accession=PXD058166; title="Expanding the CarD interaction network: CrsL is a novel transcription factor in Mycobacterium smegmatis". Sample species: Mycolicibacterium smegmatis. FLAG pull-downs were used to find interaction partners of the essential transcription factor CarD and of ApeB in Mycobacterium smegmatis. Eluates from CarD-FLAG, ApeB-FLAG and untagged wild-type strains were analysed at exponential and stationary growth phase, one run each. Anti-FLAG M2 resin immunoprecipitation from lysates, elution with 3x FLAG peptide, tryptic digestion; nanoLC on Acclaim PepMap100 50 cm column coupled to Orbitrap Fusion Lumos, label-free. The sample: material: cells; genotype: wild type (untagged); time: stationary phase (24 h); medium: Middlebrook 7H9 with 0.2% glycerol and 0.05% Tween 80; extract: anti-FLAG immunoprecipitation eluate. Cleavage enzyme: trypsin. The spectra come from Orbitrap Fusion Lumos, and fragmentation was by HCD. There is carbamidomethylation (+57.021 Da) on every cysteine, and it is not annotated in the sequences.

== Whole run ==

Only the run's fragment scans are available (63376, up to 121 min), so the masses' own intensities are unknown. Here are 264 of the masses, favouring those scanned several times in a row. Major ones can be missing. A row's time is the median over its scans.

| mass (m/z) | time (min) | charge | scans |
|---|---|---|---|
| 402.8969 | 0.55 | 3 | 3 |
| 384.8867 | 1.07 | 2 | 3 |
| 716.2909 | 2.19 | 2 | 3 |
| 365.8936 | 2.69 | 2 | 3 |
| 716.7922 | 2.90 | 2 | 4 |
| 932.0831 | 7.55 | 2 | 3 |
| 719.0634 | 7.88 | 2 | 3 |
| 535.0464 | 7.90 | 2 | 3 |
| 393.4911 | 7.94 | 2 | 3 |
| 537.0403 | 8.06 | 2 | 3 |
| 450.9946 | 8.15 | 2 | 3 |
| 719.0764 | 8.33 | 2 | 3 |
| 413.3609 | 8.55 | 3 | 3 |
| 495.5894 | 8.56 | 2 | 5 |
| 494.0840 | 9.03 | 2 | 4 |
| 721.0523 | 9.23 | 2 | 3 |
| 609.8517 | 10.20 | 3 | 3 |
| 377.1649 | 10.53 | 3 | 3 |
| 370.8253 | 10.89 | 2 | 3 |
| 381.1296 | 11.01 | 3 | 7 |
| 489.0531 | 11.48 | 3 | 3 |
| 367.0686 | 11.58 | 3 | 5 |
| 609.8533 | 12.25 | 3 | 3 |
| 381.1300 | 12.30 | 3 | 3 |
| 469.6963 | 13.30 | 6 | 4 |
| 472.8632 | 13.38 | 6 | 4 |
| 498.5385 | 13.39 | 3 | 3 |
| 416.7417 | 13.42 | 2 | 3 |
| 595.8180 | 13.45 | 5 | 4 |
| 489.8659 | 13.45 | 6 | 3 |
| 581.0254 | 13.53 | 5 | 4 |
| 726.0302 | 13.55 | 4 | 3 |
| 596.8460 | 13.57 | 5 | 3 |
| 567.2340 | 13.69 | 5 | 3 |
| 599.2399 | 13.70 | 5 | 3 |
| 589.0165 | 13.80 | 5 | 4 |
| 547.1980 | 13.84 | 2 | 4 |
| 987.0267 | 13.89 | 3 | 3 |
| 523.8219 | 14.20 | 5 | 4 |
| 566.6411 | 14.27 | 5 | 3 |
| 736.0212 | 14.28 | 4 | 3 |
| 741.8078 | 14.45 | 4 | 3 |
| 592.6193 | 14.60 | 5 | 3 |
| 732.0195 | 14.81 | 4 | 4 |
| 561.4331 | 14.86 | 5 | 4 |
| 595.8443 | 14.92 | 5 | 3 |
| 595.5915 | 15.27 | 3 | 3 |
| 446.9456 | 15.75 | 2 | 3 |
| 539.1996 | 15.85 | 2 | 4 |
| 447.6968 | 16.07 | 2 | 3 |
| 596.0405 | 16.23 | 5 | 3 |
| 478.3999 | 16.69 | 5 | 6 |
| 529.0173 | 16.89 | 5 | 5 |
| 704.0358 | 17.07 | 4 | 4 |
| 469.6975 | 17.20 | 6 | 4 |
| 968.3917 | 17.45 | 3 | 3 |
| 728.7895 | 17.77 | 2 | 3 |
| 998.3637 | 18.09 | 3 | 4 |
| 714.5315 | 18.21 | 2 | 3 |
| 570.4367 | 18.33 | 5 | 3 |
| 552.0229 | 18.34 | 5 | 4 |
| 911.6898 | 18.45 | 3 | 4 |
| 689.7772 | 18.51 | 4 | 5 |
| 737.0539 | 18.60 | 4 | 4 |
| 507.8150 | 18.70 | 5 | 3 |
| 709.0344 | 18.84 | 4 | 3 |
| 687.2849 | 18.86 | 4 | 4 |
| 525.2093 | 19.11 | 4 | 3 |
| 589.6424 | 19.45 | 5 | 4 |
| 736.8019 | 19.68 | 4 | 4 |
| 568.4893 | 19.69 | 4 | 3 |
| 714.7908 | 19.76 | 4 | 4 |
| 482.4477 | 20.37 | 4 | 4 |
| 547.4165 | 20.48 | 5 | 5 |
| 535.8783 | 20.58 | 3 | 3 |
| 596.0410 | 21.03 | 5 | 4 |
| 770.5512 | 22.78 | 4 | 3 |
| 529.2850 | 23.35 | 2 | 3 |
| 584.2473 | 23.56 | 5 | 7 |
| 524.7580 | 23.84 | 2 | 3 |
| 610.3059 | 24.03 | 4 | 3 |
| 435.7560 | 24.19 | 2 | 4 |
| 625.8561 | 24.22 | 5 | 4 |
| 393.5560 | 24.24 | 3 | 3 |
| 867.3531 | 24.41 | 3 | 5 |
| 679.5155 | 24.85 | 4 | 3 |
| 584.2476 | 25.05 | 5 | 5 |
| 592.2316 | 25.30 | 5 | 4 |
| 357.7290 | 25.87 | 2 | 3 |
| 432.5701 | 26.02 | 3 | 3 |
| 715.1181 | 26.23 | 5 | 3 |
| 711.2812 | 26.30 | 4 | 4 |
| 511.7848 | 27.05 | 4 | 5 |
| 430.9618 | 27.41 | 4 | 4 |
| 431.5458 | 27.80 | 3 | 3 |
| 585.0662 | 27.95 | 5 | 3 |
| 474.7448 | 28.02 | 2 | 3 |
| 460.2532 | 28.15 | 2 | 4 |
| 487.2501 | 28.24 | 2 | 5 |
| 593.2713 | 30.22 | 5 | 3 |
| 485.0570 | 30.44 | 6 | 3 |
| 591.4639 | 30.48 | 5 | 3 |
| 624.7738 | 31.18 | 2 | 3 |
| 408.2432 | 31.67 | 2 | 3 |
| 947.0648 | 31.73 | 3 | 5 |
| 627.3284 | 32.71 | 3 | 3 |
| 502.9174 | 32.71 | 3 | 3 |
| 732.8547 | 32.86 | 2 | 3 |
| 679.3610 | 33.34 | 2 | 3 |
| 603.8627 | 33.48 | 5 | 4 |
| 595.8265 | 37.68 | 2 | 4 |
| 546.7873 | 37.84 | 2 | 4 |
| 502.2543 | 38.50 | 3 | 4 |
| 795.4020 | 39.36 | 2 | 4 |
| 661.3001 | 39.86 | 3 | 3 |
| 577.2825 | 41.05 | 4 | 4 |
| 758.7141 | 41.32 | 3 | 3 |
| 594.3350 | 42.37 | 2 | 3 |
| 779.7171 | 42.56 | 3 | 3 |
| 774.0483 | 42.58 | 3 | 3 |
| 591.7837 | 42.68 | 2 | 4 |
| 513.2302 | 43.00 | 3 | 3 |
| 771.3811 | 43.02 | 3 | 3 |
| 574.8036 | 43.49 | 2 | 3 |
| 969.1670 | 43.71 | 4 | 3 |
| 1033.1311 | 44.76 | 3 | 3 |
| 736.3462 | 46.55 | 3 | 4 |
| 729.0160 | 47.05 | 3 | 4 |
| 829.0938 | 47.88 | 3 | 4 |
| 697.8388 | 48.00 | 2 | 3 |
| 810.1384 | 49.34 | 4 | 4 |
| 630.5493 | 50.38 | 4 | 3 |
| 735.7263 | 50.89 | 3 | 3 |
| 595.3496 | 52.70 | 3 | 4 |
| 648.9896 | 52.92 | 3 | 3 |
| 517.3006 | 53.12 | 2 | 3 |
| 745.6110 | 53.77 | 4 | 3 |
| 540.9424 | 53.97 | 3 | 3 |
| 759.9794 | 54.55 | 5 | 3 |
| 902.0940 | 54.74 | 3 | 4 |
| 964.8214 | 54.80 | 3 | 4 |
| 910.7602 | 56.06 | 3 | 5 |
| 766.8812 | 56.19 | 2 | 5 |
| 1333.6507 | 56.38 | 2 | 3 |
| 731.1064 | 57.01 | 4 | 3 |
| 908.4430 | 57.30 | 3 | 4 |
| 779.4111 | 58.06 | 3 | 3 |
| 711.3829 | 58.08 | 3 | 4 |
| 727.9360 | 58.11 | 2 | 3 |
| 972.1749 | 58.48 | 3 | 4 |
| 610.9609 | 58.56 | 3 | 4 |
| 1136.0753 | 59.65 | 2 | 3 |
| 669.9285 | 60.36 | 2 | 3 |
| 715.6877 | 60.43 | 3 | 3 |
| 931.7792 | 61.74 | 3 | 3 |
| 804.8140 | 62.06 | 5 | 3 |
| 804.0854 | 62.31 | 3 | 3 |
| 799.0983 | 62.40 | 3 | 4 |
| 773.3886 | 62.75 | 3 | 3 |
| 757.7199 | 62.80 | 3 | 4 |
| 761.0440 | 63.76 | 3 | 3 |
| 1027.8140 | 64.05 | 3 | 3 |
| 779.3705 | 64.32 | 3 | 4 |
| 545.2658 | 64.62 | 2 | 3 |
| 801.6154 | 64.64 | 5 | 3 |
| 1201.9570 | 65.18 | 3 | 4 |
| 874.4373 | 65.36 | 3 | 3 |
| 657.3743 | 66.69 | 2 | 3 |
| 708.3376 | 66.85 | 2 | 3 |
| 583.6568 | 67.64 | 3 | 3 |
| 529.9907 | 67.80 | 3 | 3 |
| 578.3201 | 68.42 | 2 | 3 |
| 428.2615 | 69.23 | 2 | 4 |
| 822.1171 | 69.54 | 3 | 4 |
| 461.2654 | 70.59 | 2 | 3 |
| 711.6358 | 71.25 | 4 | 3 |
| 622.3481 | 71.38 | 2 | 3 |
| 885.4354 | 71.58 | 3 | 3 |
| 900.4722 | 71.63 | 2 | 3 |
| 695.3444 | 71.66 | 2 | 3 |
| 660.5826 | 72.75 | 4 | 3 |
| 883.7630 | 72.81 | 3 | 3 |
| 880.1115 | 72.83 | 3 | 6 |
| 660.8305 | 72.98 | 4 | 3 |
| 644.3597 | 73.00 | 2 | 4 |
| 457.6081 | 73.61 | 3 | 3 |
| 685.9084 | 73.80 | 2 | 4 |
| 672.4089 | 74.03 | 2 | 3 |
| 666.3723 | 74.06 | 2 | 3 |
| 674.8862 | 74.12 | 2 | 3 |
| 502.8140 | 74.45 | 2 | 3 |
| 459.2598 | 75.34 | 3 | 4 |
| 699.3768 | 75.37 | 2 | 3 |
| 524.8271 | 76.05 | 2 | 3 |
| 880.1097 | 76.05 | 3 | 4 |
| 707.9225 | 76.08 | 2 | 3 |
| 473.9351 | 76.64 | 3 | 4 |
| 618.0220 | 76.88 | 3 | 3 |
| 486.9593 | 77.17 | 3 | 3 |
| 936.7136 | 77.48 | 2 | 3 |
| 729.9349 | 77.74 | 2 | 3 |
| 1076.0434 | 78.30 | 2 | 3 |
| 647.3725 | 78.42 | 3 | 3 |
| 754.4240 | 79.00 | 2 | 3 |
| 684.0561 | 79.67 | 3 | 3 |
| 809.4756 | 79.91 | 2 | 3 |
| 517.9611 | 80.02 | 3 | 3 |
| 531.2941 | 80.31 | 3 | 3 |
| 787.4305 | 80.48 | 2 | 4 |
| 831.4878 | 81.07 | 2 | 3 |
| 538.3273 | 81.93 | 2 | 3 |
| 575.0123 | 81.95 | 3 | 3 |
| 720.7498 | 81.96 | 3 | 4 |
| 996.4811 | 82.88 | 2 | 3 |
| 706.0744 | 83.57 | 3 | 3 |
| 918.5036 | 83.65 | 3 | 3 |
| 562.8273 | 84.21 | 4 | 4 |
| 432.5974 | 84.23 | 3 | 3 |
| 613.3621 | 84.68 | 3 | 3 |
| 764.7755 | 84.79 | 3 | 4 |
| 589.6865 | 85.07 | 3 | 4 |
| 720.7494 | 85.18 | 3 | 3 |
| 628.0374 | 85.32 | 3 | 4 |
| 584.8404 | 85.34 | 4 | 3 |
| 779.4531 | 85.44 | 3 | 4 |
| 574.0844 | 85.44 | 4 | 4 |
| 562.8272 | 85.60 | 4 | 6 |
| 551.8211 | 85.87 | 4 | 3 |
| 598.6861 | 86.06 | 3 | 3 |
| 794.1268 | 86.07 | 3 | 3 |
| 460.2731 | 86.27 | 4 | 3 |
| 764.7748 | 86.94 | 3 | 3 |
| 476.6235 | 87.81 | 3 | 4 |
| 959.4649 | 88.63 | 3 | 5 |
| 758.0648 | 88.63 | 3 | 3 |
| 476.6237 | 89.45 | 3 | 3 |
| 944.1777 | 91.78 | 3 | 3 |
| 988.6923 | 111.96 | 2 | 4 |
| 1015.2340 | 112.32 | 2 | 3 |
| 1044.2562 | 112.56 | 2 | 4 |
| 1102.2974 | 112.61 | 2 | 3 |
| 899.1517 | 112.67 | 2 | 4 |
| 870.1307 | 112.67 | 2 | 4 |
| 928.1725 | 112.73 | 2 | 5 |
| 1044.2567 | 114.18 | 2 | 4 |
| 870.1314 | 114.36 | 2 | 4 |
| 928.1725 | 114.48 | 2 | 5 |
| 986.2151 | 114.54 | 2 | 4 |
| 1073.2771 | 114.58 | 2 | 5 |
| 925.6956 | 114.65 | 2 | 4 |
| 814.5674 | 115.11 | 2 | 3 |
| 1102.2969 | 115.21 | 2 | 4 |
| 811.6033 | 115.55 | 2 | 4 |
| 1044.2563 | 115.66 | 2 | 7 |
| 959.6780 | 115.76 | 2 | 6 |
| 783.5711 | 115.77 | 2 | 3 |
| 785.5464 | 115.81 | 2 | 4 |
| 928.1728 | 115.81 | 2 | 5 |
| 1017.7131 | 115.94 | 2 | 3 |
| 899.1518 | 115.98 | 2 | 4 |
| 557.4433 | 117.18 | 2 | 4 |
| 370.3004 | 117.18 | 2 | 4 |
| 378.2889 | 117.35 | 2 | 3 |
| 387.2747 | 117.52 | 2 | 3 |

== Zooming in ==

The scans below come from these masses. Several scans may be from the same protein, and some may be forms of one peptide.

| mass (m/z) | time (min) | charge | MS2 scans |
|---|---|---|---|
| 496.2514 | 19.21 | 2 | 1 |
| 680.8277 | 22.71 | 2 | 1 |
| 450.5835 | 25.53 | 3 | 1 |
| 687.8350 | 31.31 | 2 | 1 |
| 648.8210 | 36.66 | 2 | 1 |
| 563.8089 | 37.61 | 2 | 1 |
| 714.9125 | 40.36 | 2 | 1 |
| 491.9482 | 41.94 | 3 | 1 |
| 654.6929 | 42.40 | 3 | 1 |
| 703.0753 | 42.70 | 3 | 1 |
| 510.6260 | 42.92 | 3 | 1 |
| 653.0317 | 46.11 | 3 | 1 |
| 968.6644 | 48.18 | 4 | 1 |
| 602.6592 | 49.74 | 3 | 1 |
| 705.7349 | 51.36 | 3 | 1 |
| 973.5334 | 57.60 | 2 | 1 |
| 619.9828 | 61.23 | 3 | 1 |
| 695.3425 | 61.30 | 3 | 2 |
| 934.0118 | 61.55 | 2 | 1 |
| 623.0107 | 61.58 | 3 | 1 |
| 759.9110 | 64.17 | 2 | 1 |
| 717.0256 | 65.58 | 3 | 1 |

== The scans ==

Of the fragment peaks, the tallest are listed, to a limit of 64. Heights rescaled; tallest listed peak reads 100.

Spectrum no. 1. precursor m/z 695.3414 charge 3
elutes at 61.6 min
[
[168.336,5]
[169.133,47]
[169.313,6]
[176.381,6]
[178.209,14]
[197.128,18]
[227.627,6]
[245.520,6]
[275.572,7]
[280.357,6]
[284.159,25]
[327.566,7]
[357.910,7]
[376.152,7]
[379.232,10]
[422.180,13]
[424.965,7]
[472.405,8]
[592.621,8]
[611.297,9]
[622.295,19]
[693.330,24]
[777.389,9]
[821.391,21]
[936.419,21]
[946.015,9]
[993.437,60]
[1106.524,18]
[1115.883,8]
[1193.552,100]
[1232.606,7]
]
Top candidate: no peptide assigned

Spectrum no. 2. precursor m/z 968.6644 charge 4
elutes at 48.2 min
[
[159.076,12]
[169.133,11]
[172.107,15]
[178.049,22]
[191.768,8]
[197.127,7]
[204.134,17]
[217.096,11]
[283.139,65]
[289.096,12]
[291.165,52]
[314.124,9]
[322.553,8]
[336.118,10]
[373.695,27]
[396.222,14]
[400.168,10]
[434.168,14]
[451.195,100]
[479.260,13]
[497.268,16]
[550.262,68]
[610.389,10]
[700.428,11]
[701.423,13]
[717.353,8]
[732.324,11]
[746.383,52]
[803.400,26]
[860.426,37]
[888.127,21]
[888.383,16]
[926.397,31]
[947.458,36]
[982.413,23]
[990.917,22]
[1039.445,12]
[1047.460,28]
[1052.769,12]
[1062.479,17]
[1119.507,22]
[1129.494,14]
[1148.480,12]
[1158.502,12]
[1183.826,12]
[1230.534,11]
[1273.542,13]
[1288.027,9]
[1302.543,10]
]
Top candidate: unknown

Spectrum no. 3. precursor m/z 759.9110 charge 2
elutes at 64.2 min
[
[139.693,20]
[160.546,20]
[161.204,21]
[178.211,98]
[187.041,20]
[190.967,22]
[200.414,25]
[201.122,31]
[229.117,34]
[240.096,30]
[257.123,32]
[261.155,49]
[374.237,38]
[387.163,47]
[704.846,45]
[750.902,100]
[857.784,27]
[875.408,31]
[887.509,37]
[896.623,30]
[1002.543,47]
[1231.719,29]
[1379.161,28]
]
Top candidate: QQFLDGLTELINK [0.90]
Source protein: D-threitol-binding protein (thpA, A0QYB5)
Peak assignments:
y2 261.155
y3 374.237
y8 887.509
y9 1002.543
b2 257.123
b2-NH3 240.096
b3-NH3 387.163
prec-H2O++ 750.902
LD-CO internal 201.122
LD internal 229.117

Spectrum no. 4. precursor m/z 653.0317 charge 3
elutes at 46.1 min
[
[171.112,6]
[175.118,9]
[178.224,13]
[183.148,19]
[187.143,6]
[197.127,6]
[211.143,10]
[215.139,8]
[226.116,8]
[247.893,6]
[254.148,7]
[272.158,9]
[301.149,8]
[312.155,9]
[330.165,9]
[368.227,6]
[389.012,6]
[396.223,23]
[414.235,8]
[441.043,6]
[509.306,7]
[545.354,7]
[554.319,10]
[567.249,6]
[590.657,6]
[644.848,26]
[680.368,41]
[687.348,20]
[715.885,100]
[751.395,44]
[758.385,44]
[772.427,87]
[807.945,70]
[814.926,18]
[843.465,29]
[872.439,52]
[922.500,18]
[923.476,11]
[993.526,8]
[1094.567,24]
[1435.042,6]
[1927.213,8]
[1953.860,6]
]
Top candidate: LGTAAIAAGALAASSADLTRR [0.99]
Source protein: Tryptophan-rich sensory protein (MSMEG_1131, A0QRI7)
Peak assignments:
y1 175.118
y4 545.354
y13++ 644.848
y14++ 680.368
y15++ 715.885
y16++ 772.427
y17++ 807.945
y18++ 843.465
y20++ 922.500
b2 171.112
b3 272.158
b5 414.235
b3-H2O 254.148
b5-H2O 396.223
b6-H2O 509.306
LT-CO internal 187.143
LT-H2O internal 197.127
LT internal 215.139
GTAA internal 301.149
DLT-H2O internal 312.155
DLT internal 330.165

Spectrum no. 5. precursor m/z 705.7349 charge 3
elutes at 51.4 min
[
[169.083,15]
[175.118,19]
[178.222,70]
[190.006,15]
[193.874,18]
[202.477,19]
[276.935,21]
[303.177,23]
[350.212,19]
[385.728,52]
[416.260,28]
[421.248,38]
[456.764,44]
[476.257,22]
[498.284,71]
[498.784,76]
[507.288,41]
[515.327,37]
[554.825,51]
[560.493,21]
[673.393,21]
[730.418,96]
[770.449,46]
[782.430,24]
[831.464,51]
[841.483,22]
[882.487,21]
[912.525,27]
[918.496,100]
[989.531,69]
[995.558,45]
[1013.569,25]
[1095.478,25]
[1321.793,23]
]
Top candidate: RSTVALAAAATLASTGSAVIGAR [0.99]
Source protein: Lipolytic enzyme, G-D-S-L (MSMEI_5133, I7G775)
Peak assignments:
y1 175.118
y3 303.177
y4 416.260
y5 515.327
y7 673.393
y8 730.418
y9 831.464
y10 918.496
y11 989.531
b7++ 350.212
b8 770.449
b8++ 385.728
b9 841.483
b9++ 421.248
b10 912.525
b10++ 456.764
b11 1013.569
b11++ 507.288
b11-H2O 995.558
b11-H2O++ 498.284
b12-H2O++ 554.825
b11-H2O++ isotope 498.784

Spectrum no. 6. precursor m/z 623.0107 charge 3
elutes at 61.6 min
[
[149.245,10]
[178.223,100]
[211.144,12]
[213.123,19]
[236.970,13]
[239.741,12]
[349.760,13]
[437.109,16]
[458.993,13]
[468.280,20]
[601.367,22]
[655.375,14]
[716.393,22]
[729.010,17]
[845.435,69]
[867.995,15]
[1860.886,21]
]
Top candidate: TGVPIVGIDGIEDGLNAVK [0.60]
Source protein: D-threitol-binding protein (thpA, A0QYB5) (or a close relative), if the peptide is right
Peak assignments:
y6 601.367
y7 716.393
y8 845.435
b5 468.280

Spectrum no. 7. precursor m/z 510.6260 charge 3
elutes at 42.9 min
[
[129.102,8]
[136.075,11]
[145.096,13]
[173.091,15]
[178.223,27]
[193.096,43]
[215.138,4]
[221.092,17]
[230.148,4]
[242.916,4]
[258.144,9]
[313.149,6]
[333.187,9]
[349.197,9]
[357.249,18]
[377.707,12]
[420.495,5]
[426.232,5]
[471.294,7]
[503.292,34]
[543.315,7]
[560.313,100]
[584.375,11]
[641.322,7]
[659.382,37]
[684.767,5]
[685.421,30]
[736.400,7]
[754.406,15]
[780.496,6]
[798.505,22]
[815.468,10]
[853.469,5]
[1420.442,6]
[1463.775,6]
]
Top candidate: TASAVIATGVVGGLASR [0.90]
Source protein: Tryptophan-rich sensory protein (MSMEG_1131, A0QRI7)
Peak assignments:
y3 333.187
y5 503.292
y6 560.313
y7 659.382
y9 815.468
b2 173.091
b6 543.315
b4-H2O 313.149
b9-H2O 754.406
b10-H2O 853.469
a2 145.096
SAV internal 258.144

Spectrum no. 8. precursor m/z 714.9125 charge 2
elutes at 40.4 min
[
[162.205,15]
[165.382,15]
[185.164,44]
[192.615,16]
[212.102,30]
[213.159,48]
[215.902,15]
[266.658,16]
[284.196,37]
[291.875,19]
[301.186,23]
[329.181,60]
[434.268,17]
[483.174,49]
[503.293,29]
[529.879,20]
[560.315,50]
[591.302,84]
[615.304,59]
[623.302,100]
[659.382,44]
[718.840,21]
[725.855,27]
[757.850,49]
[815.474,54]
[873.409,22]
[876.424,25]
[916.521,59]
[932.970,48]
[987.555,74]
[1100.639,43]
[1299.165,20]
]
Against scan 7, the neutral mass is about 101.05 Da lighter. The peaks in common include scan 7's y5, y6, y7 and y9.
Top candidate: ASAVIATGVVGGLASR [0.90]
Source protein: Tryptophan-rich sensory protein (MSMEG_1131, A0QRI7)
Peak assignments:
y5 503.293
y6 560.315
y7 659.382
y9 815.474
y10 916.521
y11 987.555
y12 1100.639
b4 329.181
b3-H2O 212.102
a4 301.186
AVI internal 284.196

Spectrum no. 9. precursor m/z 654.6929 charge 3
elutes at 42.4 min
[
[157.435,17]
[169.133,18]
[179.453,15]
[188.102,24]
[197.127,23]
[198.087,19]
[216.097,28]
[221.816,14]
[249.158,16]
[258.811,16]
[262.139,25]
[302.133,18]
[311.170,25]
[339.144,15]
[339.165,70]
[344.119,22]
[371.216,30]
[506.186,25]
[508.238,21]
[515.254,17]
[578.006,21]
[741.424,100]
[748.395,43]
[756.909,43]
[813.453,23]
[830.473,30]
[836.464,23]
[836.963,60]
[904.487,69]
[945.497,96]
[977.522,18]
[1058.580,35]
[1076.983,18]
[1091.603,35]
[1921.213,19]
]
Top candidate: RAETGIIYIDEVDKIAR [0.90]
Source protein: ATP-dependent Clp protease ATP-binding subunit ClpX (clpX, A0R196)
Peak assignments:
y7 830.473
y8 945.497
y9 1058.580
b5 515.254
b7 741.424
b7++ 371.216
b8 904.487
AET internal 302.133

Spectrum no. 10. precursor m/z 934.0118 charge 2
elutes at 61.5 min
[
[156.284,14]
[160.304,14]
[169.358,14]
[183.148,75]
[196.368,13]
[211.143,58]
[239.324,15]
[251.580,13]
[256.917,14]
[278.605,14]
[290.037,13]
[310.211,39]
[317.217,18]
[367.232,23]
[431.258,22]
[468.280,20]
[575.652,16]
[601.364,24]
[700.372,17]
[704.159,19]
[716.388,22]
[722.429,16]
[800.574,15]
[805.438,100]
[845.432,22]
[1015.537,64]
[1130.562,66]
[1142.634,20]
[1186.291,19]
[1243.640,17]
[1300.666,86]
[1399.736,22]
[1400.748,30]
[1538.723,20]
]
Top candidate: TGVPIVGIDGIEDGLNAVK [0.99]
Source protein: D-threitol-binding protein (thpA, A0QYB5) (or a close relative)
Peak assignments:
y3 317.217
y4 431.258
y6 601.364
y7 716.388
y8 845.432
y10 1015.537
y11 1130.562
y12 1243.640
y13 1300.666
y14 1399.736
y14++ 700.372
y16++ 805.438
b5 468.280
PI-CO internal 183.148
PI internal 211.143
VPI internal 310.211
GVPI internal 367.232
y14 isotope 1400.748

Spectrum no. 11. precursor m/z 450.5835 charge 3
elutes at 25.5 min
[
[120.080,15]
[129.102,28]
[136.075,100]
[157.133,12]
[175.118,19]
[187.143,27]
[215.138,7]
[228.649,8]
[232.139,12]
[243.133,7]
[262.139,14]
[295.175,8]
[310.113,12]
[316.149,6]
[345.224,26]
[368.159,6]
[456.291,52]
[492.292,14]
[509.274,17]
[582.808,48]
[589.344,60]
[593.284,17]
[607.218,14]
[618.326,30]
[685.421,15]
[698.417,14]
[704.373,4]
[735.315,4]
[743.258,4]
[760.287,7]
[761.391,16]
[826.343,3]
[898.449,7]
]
Top candidate: LAFADRNITTAR as its M+1 isotope [0.85]
Peak assignments:
y1 175.118
y9++ 509.274
y10++ 582.808
y11++ 618.326
a2 157.133
imm. F 120.080
Probable co-eluting peptide: YGTEHGDPFLGR, charge 3, m/z 450.21; its peaks: y2 232.139, y3 345.224, y4 492.292, y5 589.344, y6 704.373, b7 760.287, y7 761.391, y8 898.449

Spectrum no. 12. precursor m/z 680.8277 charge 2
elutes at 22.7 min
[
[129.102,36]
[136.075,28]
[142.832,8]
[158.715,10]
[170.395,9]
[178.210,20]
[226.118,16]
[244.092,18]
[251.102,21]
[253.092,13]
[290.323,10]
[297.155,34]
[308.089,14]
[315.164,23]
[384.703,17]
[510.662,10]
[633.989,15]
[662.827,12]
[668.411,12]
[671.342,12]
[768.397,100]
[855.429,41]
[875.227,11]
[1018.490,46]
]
Top candidate: ADGVYSPGGGPVER [0.90]
Source protein: Lipolytic enzyme, G-D-S-L (MSMEI_5133, I7G775)
Peak assignments:
y7 671.342
y8 768.397
y8++ 384.703
y9 855.429
y10 1018.490
b3 244.092
YS internal 251.102
imm. Y 136.075

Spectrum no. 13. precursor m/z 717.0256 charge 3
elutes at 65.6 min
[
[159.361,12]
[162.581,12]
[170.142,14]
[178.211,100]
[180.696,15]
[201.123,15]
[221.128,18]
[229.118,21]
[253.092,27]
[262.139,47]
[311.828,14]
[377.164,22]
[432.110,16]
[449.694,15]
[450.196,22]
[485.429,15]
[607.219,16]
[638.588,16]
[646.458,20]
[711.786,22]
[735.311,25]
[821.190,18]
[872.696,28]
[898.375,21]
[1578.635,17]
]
Top candidate: not identified

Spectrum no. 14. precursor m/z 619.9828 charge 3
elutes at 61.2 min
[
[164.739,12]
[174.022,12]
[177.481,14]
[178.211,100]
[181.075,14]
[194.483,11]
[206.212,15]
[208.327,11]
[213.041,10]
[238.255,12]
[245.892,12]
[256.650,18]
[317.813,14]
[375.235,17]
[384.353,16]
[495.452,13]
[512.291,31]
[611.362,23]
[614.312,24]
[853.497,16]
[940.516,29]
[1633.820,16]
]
Top candidate: QVFDDEALSELVHSIR [0.90]
Source protein: Chromosome-partitioning protein parB (parB, I7GC04)
Peak assignments:
y3 375.235
y4 512.291
y4++ 256.650
y5 611.362
y7 853.497
y8 940.516
prec-NH3+++ 614.312

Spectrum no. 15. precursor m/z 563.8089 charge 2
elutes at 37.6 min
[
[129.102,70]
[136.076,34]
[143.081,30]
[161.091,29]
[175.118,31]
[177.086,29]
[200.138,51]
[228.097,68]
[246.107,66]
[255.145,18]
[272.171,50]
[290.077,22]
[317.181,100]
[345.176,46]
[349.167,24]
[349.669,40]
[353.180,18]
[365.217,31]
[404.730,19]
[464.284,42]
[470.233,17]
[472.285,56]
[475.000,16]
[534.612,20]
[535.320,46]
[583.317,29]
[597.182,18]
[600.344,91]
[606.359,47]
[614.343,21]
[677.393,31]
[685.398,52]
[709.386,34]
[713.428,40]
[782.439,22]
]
Top candidate: STGVPAPVVAAAS [0.99]
Source protein: Lipolytic enzyme, G-D-S-L (MSMEI_5133, I7G775)
Peak assignments:
y2 177.086
y7 614.343
y9 782.439
b3 246.107
b4 345.176
b8 709.386
b3-H2O 228.097
a2 161.091
a4 317.181
VPAP internal 365.217
PAPVV internal 464.284
PAPVVA internal 535.320

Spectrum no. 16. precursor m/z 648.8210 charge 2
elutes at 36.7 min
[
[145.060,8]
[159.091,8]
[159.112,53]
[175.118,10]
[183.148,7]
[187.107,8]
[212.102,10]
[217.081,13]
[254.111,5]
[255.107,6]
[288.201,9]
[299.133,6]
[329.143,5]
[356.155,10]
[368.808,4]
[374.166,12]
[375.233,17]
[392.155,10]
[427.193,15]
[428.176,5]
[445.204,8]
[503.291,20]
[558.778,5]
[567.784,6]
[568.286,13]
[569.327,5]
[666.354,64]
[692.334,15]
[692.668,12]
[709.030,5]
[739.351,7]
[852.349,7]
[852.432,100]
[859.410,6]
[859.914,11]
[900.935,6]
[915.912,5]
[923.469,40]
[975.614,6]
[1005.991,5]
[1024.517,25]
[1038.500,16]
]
Top candidate: GSQTAWYQSLR [0.99]
Source protein: Tryptophan-rich sensory protein (MSMEG_1131, A0QRI7)
Peak assignments:
y1 175.118
y2 288.201
y3 375.233
y4 503.291
y5 666.354
y6 852.432
y7 923.469
y8 1024.517
b2 145.060
b4 374.166
b5 445.204
y9-H2O++ 567.784
b3-H2O 255.107
b4-H2O 356.155
b5-H2O 427.193
b5-NH3 428.176
imm. W 159.091

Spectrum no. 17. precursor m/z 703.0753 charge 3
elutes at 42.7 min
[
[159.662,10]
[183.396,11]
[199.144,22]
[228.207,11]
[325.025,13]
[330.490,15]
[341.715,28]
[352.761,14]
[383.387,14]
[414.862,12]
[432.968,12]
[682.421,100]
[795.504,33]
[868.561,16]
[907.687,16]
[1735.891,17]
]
Top candidate: VVVTKETVQDNVLPTIVPR [0.60]
Source protein: ATP-dependent Clp protease ATP-binding subunit ClpX (clpX, A0R196), if the peptide is right
Peak assignments:
y6 682.421
y6++ 341.715
y7 795.504
b2 199.144

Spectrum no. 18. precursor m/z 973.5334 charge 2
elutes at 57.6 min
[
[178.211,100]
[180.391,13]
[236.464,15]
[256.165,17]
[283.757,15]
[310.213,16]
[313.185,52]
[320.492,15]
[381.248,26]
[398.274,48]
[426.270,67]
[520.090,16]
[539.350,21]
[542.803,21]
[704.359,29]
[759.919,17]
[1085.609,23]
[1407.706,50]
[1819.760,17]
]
Top candidate: GLAALIPTGPVDGAPDGLSPK [0.60]
Source protein: Chromosome-partitioning protein parB (parB, I7GC04), if the peptide is right
Peak assignments:
y15 1407.706
y15++ 704.359
b4 313.185
b5 426.270
b6 539.350
a5 398.274
LAA internal 256.165

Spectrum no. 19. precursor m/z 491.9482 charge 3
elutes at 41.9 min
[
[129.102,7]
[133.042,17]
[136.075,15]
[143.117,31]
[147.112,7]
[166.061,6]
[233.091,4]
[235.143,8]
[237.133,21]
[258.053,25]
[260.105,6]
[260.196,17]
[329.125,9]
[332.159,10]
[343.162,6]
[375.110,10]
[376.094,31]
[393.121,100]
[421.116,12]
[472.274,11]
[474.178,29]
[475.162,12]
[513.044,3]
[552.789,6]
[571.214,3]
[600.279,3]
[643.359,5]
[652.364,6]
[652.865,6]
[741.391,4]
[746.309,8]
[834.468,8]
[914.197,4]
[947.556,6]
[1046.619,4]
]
Top candidate: GIEQVLAKYPDIK [0.99]
Source protein: D-threitol-binding protein (thpA, A0QYB5)
Peak assignments:
y1 147.112
y2 260.196
y4 472.274
y7 834.468
y8 947.556
y9 1046.619
y11++ 652.364
y1-H2O 129.102
y11-H2O++ 643.359
a2 143.117
imm. Y 136.075
y11++ isotope 652.865

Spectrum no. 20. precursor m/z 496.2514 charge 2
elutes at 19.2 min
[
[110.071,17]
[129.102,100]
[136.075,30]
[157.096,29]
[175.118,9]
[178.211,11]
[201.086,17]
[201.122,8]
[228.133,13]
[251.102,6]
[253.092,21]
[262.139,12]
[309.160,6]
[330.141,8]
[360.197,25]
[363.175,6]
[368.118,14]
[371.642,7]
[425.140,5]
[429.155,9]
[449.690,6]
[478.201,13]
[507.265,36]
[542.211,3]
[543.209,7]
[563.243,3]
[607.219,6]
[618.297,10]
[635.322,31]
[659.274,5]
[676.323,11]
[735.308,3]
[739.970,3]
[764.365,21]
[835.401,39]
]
Top candidate: GVAEQFGQR [0.99]
Source protein: Lipolytic enzyme, G-D-S-L (MSMEI_5133, I7G775)
Peak assignments:
y1 175.118
y3 360.197
y4 507.265
y5 635.322
y6 764.365
y7 835.401
b2 157.096
b3 228.133
y5-NH3 618.297
a2 129.102
AE internal 201.086

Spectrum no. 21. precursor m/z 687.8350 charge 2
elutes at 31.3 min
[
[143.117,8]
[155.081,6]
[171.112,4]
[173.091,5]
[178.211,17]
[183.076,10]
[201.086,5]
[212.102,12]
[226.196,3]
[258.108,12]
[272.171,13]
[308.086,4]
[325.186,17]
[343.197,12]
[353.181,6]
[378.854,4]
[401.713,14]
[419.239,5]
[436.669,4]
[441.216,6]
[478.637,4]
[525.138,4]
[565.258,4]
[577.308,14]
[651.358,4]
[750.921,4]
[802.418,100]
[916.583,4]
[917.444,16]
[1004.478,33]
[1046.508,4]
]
Top candidate: EAGLSDPQGTFPR [0.99]
Source protein: Xanthine/uracil/vitamin C permease (MSMEI_0549, I7F607)
Peak assignments:
y2 272.171
y3 419.239
y5 577.308
y7 802.418
y7++ 401.713
y8 917.444
y9 1004.478
b2 201.086
b3 258.108
b2-H2O 183.076
a2 173.091
GL-CO internal 143.117
GL internal 171.112

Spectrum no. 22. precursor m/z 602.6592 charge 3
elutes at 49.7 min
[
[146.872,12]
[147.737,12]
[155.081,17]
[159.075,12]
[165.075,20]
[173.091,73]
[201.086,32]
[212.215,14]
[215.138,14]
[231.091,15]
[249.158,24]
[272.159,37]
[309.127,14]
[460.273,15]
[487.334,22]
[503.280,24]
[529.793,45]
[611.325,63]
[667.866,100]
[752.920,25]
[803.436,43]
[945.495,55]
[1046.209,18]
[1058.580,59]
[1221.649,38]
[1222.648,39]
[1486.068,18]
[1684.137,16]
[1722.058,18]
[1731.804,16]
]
Top candidate: AETGIIYIDEVDKIAR [0.90]
Source protein: ATP-dependent Clp protease ATP-binding subunit ClpX (clpX, A0R196)
Peak assignments:
y4 487.334
y8 945.495
y9 1058.580
y9++ 529.793
y10 1221.649
y10++ 611.325
y11++ 667.866
y13++ 752.920
y14++ 803.436
b2 201.086
a2 173.091
TG internal 159.075
TGI internal 272.159
y10 isotope 1222.648

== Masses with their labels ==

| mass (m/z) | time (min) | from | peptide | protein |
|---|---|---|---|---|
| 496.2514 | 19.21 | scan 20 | GVAEQFGQR | Lipolytic enzyme, G-D-S-L (I7G775) |
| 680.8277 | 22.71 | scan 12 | ADGVYSPGGGPVER | Lipolytic enzyme, G-D-S-L (I7G775) |
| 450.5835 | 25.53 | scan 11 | LAFADRNITTAR as its M+1 isotope | - |
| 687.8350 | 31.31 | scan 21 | EAGLSDPQGTFPR | Xanthine/uracil/vitamin C permease (I7F607) |
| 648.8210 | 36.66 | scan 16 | GSQTAWYQSLR | Tryptophan-rich sensory protein (A0QRI7) |
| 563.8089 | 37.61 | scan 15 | STGVPAPVVAAAS | Lipolytic enzyme, G-D-S-L (I7G775) |
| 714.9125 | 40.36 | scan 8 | ASAVIATGVVGGLASR | Tryptophan-rich sensory protein (A0QRI7) |
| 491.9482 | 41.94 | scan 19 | GIEQVLAKYPDIK | thpA |
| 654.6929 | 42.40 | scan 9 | RAETGIIYIDEVDKIAR | clpX |
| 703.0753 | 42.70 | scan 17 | VVVTKETVQDNVLPTIVPR (uncertain) | clpX, if the peptide is right |
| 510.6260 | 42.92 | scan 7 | TASAVIATGVVGGLASR | Tryptophan-rich sensory protein (A0QRI7) |
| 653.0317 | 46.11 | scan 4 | LGTAAIAAGALAASSADLTRR | Tryptophan-rich sensory protein (A0QRI7) |
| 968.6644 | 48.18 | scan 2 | not assigned | - |
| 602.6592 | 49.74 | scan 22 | AETGIIYIDEVDKIAR | clpX |
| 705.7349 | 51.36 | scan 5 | RSTVALAAAATLASTGSAVIGAR | Lipolytic enzyme, G-D-S-L (I7G775) |
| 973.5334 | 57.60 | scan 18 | GLAALIPTGPVDGAPDGLSPK (uncertain) | parB, if the peptide is right |
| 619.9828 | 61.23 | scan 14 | QVFDDEALSELVHSIR | parB |
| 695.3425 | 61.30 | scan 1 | not assigned | - |
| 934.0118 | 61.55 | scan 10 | TGVPIVGIDGIEDGLNAVK | thpA (or a close relative) |
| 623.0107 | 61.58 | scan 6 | TGVPIVGIDGIEDGLNAVK (uncertain) | thpA (or a close relative), if the peptide is right |
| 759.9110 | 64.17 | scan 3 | QQFLDGLTELINK | thpA |
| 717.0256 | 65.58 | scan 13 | not assigned | - |

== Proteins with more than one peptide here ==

- Scans 3, 10 and 19: 3 peptides of D-threitol-binding protein (thpA, A0QYB5). These scans cover residues 176-188, 241-259 and 319-331 of its 349 residues. 1 of the peptides could also come from a close relative. Scan 6 may belong here too.
- Scans 4, 7, 8 and 16: 4 peptides of Tryptophan-rich sensory protein (MSMEG_1131, A0QRI7). These scans cover residues 9-36 and 105-125 of its 161 residues.
- Scans 5, 12, 15 and 20: 4 peptides of Lipolytic enzyme, G-D-S-L (MSMEI_5133, I7G775). These scans cover residues 8-30, 54-67, 105-113 and 305-317 of its 317 residues.
- Scans 9 and 22: 2 peptides of ATP-dependent Clp protease ATP-binding subunit ClpX (clpX, A0R196). These scans cover residues 177-193 of its 426 residues. Scan 17 may belong here too.